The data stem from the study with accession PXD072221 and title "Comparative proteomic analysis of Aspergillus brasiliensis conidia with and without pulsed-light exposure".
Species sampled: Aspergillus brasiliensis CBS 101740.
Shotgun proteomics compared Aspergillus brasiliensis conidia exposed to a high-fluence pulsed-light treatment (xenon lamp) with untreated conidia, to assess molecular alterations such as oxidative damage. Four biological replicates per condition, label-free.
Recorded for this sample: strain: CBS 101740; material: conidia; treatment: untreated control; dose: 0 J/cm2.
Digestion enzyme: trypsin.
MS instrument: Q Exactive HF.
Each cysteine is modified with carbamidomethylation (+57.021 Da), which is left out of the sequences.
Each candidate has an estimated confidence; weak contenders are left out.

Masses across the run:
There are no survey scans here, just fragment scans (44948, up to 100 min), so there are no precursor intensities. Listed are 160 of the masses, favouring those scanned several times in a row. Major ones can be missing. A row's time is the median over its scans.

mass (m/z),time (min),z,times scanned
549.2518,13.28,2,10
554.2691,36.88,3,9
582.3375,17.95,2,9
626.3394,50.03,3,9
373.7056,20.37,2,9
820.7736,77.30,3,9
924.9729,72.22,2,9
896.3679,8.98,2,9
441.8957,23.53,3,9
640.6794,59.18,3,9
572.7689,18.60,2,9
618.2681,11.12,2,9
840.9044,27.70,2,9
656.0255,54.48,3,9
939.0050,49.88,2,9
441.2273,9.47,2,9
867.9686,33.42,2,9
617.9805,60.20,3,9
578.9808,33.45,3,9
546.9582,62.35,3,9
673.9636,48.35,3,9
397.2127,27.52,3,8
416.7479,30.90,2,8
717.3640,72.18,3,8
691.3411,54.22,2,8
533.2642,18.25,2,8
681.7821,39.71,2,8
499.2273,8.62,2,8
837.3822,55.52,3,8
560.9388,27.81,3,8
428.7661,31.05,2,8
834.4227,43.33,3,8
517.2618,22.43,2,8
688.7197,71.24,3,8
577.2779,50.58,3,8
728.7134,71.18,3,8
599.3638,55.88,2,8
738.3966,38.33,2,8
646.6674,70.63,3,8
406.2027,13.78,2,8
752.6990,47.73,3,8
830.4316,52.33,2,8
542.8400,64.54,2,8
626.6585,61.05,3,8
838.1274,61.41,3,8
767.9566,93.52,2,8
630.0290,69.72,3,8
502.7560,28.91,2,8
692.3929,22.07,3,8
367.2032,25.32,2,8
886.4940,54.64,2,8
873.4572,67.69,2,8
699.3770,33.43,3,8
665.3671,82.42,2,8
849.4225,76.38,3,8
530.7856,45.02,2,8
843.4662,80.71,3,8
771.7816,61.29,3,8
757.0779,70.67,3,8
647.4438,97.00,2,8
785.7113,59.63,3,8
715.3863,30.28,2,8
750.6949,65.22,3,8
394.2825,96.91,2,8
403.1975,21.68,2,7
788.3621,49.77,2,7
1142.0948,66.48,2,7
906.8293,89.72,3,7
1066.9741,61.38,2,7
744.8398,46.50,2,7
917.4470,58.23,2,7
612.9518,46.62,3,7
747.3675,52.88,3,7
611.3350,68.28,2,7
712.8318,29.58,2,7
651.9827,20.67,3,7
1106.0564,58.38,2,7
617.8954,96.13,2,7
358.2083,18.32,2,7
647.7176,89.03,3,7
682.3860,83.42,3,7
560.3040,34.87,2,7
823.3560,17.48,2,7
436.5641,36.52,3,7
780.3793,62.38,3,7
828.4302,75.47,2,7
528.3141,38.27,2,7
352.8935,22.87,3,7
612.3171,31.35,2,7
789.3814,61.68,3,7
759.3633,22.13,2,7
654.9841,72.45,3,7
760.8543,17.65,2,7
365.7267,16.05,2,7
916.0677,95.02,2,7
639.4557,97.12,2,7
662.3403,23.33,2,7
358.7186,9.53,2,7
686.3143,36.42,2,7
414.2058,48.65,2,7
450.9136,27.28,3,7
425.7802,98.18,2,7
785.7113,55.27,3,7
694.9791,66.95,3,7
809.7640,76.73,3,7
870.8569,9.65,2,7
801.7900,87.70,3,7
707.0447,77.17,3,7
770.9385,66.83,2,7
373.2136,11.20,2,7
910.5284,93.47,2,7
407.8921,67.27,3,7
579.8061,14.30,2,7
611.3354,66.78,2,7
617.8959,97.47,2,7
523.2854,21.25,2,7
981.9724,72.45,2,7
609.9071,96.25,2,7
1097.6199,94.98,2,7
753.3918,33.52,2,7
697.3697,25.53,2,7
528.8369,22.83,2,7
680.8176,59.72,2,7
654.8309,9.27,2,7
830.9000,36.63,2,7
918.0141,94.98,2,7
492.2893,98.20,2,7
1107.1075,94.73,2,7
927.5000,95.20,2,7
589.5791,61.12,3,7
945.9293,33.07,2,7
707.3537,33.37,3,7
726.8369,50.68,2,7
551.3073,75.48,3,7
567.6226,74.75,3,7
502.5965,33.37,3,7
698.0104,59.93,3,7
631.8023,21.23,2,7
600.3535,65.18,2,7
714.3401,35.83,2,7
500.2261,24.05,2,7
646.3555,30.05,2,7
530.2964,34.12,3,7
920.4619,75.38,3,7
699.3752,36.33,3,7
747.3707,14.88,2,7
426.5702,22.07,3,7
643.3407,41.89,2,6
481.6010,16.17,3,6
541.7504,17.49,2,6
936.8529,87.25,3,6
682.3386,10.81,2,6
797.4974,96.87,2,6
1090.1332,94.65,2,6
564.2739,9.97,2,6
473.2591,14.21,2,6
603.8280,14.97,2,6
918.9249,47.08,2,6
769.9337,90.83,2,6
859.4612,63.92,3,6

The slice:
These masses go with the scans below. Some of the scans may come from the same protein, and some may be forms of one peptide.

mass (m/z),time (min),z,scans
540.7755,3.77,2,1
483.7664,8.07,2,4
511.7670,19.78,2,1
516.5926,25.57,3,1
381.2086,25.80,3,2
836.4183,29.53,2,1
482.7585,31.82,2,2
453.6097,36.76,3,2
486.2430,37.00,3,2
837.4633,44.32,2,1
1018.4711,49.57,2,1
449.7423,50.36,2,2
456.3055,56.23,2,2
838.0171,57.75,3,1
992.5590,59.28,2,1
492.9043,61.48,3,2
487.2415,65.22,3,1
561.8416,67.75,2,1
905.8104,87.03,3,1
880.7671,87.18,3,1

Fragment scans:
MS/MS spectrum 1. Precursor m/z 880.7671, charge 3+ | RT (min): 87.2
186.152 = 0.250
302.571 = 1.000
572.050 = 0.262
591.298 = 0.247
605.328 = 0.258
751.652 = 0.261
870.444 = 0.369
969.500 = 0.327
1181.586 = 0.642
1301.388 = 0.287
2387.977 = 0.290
Match: TVFAM[+15.9949]PETTIGFFPDVGGSFFLSR with an M+1 precursor
Match confidence: toss-up
Other possibilities: none found
Matched peaks: 870.444 = y(8) | 969.500 = y(9) | 1181.586 = y(11) | 591.298 = y(11)++

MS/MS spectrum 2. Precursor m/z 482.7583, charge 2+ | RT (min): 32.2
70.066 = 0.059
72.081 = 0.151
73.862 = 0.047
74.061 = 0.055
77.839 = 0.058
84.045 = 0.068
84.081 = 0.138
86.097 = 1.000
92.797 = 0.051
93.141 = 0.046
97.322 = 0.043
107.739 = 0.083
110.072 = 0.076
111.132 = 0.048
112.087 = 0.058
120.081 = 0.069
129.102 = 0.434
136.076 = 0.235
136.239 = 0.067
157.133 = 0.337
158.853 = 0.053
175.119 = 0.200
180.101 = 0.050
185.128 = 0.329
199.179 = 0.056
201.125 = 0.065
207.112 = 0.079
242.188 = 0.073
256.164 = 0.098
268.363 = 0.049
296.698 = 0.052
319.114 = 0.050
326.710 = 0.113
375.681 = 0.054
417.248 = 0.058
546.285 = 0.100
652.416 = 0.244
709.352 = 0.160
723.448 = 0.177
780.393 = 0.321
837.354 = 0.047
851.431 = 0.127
Match: LAAYELER
Match confidence: near certain
Other possibilities: none found
Matched peaks: 175.119 = y(1) | 417.248 = y(3) | 546.285 = y(4) | 709.352 = y(5) | 780.393 = y(6) | 851.431 = y(7) | 185.128 = b(2) | 256.164 = b(3) | 157.133 = a(2) | 84.045 = imm. E-H2O | 86.097 = imm. L/I | 112.087 = imm. R-NH3 | 136.076 = imm. Y

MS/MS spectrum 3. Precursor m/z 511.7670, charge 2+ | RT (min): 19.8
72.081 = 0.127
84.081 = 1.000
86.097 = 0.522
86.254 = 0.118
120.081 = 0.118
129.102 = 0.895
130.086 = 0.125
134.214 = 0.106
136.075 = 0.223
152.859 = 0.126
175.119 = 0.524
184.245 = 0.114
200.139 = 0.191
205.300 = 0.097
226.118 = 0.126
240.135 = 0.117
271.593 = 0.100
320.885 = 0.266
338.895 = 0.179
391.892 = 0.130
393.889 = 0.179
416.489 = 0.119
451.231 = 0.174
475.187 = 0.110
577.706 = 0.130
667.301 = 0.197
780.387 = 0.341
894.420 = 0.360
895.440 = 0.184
Match: KNLTDFER
Match confidence: near certain
Other possibilities: none found
Matched peaks: 175.119 = y(1) | 451.231 = y(3) | 667.301 = y(5) | 780.387 = y(6) | 894.420 = y(7) | 226.118 = b(2)-NH3 | 84.081 = imm. K-NH3 | 86.097 = imm. L/I | 120.081 = imm. F

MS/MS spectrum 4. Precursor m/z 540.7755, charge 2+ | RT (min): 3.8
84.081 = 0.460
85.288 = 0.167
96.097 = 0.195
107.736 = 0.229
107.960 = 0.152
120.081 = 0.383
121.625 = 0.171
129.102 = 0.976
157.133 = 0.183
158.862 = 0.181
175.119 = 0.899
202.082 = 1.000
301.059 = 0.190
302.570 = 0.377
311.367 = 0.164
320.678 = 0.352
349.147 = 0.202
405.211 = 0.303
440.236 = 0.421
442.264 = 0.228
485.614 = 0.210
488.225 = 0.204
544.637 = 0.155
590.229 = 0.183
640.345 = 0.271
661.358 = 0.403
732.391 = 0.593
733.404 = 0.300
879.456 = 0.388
Match: SNFAQKTER
Match confidence: near certain
Other possibilities: none found
Matched peaks: 175.119 = y(1) | 405.211 = y(3) | 661.358 = y(5) | 732.391 = y(6) | 879.456 = y(7) | 440.236 = y(7)++ | 202.082 = b(2) | 349.147 = b(3) | 84.081 = imm. K-NH3 | 120.081 = imm. F

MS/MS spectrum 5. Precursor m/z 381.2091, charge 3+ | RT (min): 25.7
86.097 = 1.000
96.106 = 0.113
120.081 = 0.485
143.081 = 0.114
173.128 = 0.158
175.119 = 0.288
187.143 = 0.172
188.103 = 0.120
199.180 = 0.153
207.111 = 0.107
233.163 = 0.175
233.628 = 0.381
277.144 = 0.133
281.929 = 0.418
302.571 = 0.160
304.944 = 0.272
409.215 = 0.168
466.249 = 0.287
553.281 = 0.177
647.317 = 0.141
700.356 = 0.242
Match: NTILFSPHGR
Match confidence: very likely
Other possibilities: none found
Matched peaks: 175.119 = y(1) | 466.249 = y(4) | 233.628 = y(4)++ | 553.281 = y(5) | 277.144 = y(5)++ | 700.356 = y(6) | 188.103 = a(2) | 86.097 = imm. L/I | 120.081 = imm. F

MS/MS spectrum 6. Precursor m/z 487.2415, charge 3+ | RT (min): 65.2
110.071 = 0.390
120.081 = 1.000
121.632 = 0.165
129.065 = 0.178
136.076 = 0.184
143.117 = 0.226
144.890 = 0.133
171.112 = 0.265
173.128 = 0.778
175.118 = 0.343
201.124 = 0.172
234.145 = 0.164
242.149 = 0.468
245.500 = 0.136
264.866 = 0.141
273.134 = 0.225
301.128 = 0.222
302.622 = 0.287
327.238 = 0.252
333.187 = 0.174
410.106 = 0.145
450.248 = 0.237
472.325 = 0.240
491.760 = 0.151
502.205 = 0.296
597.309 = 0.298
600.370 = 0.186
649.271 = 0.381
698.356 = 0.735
Match: HYSNFLTFFQR
Match confidence: near certain
Other possibilities: none found
Matched peaks: 175.118 = y(1) | 450.248 = y(3) | 597.309 = y(4) | 698.356 = y(5) | 301.128 = b(2) | 502.205 = b(4) | 649.271 = b(5) | 273.134 = a(2) | 110.071 = imm. H | 120.081 = imm. F | 136.076 = imm. Y

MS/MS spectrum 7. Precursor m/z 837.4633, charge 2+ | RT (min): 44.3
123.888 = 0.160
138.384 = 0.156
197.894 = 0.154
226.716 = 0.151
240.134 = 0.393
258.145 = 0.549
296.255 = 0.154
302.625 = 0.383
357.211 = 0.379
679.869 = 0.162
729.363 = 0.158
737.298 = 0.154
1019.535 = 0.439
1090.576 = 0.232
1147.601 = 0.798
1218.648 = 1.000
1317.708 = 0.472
Match: VSAVVAGAGTGGTITGISR
Match confidence: very likely
Other possibilities: none found
Matched peaks: 1019.535 = y(11) | 1090.576 = y(12) | 1147.601 = y(13) | 1218.648 = y(14) | 1317.708 = y(15) | 258.145 = b(3) | 357.211 = b(4) | 240.134 = b(3)-H2O

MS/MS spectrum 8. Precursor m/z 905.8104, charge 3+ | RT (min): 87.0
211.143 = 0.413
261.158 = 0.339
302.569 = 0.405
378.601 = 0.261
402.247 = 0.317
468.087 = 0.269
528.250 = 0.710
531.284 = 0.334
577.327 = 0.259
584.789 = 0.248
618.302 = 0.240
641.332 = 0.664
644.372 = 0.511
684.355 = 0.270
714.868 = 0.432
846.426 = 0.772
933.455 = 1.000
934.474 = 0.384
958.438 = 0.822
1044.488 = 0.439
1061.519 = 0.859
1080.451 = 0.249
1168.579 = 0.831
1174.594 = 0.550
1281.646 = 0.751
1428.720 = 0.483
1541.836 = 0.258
Match: EVDRDTLEPILFLLQSSDIEVQR
Match confidence: near certain
Other possibilities: none found
Matched peaks: 402.247 = y(3) | 531.284 = y(4) | 644.372 = y(5) | 846.426 = y(7) | 933.455 = y(8) | 1061.519 = y(9) | 1174.594 = y(10) | 958.438 = b(8) | 528.250 = b(9)++ | 1168.579 = b(10) | 584.789 = b(10)++ | 1281.646 = b(11) | 641.332 = b(11)++ | 1428.720 = b(12) | 714.868 = b(12)++ | 1541.836 = b(13) | 1044.488 = y(9)-NH3 | 211.143 = PI internal | 261.158 = LF internal

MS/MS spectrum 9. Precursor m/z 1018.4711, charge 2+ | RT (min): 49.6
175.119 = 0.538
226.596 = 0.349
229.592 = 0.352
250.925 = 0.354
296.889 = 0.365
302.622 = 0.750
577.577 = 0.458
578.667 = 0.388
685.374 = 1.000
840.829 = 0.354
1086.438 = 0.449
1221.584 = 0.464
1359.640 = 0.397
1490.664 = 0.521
Match: IANM[+15.9949]VMDSTAGQDPQWVR with an M+1 precursor
Match confidence: toss-up
Other possibilities: none found
Matched peaks: 175.119 = y(1) | 685.374 = y(5) | 1359.640 = y(12) | 1490.664 = y(13)

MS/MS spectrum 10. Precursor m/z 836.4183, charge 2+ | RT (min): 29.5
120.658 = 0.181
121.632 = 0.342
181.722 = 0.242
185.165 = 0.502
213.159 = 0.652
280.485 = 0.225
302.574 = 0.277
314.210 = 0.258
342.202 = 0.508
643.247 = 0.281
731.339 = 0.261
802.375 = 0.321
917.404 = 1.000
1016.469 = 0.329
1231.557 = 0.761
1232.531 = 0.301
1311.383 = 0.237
Match: LVEVSQVDANGQEQR
Match confidence: near certain
Other possibilities: none found
Matched peaks: 731.339 = y(6) | 802.375 = y(7) | 917.404 = y(8) | 1016.469 = y(9) | 1231.557 = y(11) | 213.159 = b(2) | 342.202 = b(3) | 185.165 = a(2)

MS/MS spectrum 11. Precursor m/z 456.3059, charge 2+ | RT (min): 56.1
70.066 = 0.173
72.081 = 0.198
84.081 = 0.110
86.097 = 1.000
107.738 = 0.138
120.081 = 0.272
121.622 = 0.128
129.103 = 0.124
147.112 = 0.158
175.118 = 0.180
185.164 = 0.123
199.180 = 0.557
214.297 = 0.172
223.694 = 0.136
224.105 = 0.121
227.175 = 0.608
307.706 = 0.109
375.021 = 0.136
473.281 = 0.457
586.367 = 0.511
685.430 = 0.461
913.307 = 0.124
Match: unassigned

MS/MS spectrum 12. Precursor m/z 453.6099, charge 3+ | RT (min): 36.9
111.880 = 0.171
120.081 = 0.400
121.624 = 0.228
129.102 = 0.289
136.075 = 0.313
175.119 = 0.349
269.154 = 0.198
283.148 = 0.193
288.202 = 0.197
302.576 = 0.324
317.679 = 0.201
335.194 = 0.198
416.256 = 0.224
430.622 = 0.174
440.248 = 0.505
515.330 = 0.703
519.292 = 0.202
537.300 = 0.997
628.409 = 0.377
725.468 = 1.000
Match: KPVDPPPIVQIR
Match confidence: near certain
Other possibilities: none found
Matched peaks: 175.119 = y(1) | 288.202 = y(2) | 416.256 = y(3) | 515.330 = y(4) | 628.409 = y(5) | 725.468 = y(6) | 440.248 = b(4) | 537.300 = b(5) | 269.154 = b(5)++ | 317.679 = b(6)++ | 519.292 = b(5)-H2O

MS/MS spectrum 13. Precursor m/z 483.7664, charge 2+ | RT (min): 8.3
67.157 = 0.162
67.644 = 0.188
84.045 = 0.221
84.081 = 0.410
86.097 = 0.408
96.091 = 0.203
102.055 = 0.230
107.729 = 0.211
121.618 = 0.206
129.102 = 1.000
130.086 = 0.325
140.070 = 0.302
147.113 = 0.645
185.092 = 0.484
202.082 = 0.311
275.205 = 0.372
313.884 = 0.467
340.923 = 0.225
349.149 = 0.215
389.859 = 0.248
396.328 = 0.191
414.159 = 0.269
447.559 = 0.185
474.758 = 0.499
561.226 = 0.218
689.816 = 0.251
Match: not identified

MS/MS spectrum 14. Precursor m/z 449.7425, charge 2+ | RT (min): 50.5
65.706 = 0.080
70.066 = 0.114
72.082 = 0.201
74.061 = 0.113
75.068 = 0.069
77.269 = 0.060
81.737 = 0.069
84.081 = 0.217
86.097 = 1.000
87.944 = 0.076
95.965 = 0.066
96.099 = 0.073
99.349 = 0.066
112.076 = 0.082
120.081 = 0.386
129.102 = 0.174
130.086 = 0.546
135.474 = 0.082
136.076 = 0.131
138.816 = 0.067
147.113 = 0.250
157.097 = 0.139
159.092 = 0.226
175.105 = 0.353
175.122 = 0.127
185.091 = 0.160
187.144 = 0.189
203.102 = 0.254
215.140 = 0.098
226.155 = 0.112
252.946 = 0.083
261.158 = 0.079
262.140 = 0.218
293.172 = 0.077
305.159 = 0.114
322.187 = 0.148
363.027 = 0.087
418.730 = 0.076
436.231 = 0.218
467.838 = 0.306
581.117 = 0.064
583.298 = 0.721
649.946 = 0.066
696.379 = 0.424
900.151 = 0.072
Match: TTIFNFR
Match confidence: near certain
Other possibilities: none found
Matched peaks: 175.122 = y(1) | 322.187 = y(2) | 436.231 = y(3) | 583.298 = y(4) | 696.379 = y(5) | 203.102 = b(2) | 305.159 = y(2)-NH3 | 185.091 = b(2)-H2O | 74.061 = a(1) | 175.105 = a(2) | 187.144 = TI-CO internal | 215.140 = TI internal | 261.158 = IF internal | 86.097 = imm. L/I | 120.081 = imm. F

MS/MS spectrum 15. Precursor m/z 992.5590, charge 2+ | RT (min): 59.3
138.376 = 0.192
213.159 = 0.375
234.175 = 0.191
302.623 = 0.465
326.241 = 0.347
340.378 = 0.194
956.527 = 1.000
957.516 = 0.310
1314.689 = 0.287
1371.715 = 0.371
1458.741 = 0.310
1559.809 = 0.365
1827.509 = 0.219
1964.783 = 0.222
Match: LVLVTSGGTTVPLENQTVR
Match confidence: very likely
Other possibilities: none found
Matched peaks: 956.527 = y(8) | 1314.689 = y(12) | 1371.715 = y(13) | 1458.741 = y(14) | 1559.809 = y(15) | 213.159 = b(2) | 326.241 = b(3)

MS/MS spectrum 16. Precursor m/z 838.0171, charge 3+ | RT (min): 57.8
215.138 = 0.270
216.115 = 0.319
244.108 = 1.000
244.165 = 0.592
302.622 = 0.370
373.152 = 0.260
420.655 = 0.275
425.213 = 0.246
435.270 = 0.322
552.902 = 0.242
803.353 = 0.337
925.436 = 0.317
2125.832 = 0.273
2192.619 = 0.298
Match: GWEEIYEYCNDQSGDDGHLPK
Match confidence: toss-up
Other possibilities: none found
Matched peaks: 244.165 = y(2) | 925.436 = y(9) | 244.108 = b(2) | 373.152 = b(3) | 216.115 = a(2)

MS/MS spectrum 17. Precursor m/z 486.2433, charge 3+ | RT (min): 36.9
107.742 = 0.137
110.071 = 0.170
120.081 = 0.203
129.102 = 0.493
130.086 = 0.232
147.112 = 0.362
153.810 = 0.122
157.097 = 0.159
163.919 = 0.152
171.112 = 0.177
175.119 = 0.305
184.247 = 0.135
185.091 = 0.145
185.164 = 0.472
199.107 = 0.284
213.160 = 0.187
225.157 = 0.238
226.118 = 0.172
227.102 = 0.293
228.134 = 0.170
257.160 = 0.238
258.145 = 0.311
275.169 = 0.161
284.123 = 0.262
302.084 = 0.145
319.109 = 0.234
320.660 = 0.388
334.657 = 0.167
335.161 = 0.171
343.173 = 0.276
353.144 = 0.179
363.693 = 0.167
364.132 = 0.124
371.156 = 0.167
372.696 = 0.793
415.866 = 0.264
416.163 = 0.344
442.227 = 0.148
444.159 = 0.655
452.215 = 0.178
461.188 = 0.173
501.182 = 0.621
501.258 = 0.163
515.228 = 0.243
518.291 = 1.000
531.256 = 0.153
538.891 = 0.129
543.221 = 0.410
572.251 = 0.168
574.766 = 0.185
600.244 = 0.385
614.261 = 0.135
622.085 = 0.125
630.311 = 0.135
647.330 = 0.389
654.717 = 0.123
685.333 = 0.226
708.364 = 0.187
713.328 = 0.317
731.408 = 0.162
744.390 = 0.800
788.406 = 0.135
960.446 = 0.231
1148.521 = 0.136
Match: none found

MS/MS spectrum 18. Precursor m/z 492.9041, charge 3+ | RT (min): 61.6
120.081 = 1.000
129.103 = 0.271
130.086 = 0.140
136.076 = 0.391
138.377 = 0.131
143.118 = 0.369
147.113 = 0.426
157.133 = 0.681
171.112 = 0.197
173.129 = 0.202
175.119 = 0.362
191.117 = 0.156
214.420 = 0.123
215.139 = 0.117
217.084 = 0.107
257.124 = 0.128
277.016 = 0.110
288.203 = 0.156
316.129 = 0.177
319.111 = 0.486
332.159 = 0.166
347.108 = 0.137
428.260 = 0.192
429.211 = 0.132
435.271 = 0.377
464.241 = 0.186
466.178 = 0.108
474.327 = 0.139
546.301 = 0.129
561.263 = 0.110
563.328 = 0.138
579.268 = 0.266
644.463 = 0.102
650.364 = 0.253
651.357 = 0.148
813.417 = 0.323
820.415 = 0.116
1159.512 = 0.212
Match: unidentified

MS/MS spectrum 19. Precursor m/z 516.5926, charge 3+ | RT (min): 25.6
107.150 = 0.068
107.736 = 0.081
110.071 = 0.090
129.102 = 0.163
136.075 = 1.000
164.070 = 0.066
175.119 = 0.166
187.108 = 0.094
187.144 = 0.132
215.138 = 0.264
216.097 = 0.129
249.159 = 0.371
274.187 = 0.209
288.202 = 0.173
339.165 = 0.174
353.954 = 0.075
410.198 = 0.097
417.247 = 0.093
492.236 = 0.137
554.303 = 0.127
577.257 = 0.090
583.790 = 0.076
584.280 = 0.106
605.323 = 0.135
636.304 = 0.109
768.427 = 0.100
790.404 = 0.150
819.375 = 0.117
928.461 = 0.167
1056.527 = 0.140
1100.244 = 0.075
Match: YLSQQCTLHEIR
Match confidence: near certain
Other possibilities: none found
Matched peaks: 175.119 = y(1) | 288.202 = y(2) | 417.247 = y(3) | 554.303 = y(4) | 768.427 = y(6) | 928.461 = y(7) | 1056.527 = y(8) | 636.304 = y(10)++ | 492.236 = b(4) | 583.790 = y(9)-H2O++ | 584.280 = y(9)-NH3++ | 249.159 = a(2) | 187.144 = TL-CO internal | 215.138 = TL internal | 216.097 = SQ internal | 110.071 = imm. H | 136.075 = imm. Y

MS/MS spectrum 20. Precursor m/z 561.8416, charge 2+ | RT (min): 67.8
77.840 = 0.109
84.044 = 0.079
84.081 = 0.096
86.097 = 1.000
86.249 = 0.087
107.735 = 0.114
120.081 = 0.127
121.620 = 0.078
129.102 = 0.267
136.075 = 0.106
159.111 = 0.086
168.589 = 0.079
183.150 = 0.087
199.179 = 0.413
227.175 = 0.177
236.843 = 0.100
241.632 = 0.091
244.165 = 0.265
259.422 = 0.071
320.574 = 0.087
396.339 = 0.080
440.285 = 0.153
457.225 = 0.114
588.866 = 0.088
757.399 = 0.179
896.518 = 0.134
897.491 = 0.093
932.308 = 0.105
Match: LIIDLDPVPK
Match confidence: very likely
Other possibilities: none found
Matched peaks: 244.165 = y(2) | 440.285 = y(4) | 896.518 = y(8) | 227.175 = b(2) | 129.102 = y(1)-H2O | 199.179 = a(2) | 84.081 = imm. K-NH3 | 86.097 = imm. L/I

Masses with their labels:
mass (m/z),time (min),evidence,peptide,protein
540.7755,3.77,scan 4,SNFAQKTER,KOW domain-containing protein (A0A1L9UBR2)
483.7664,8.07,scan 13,no label,-
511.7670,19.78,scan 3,KNLTDFER,KOW domain-containing protein (A0A1L9UBR2)
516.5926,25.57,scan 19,YLSQQCTLHEIR,proteasome endopeptidase complex (A0A1L9V1B4)
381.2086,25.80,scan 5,NTILFSPHGR,Eukaryotic translation initiation factor 2A (A0A1L9V321)
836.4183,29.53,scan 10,LVEVSQVDANGQEQR,EF-hand domain-containing protein (A0A1L9V2R1)
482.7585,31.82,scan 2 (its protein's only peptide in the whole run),LAAYELER,J domain-containing protein (A0A1L9U7T2) (rests on one peptide)
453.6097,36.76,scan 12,KPVDPPPIVQIR,Velvet domain-containing protein (A0A1L9UH14)
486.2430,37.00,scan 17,no label,-
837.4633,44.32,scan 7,VSAVVAGAGTGGTITGISR,Cystathionine beta-synthase (A0A1L9U784)
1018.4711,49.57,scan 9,IANM[+15.9949]VMDSTAGQDPQWVR with an M+1 precursor (uncertain),"HypA-like protein (A0A1L9UCH5), if the peptide is right"
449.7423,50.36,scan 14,TTIFNFR,Eukaryotic translation initiation factor 2A (A0A1L9V321)
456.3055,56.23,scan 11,no label,-
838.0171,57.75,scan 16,GWEEIYEYCNDQSGDDGHLPK (uncertain),"HypA-like protein (A0A1L9UCH5), if the peptide is right"
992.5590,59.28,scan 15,LVLVTSGGTTVPLENQTVR,Uncharacterized protein (A0A1L9UUW8)
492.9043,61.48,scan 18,no label,-
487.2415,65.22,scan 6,HYSNFLTFFQR,HypA-like protein (A0A1L9UCH5)
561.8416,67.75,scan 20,LIIDLDPVPK,Uncharacterized protein (A0A1L9UUW8)
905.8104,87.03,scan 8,EVDRDTLEPILFLLQSSDIEVQR,Vacuolar protein 8 (A0A1L9UZS1)
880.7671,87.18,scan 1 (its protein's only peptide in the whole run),TVFAM[+15.9949]PETTIGFFPDVGGSFFLSR with an M+1 precursor (uncertain),"3-hydroxyisobutyryl-CoA hydrolase (A0A1L9V097), if the peptide is right (rests on one peptide)"

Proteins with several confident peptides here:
- Scans 3 and 4: 2 peptides of KOW domain-containing protein (ASPBRDRAFT_77378, A0A1L9UBR2). These scans cover residues 139-147 and 152-159 of its 187 residues.
- Scans 5 and 14: 2 peptides of Eukaryotic translation initiation factor 2A (ASPBRDRAFT_191577, A0A1L9V321). These scans cover residues 300-306 and 319-328 of its 673 residues.
- Scans 15 and 20: 2 peptides of Uncharacterized protein (ASPBRDRAFT_117292, A0A1L9UUW8). These scans cover residues 49-67 and 253-262 of its 410 residues.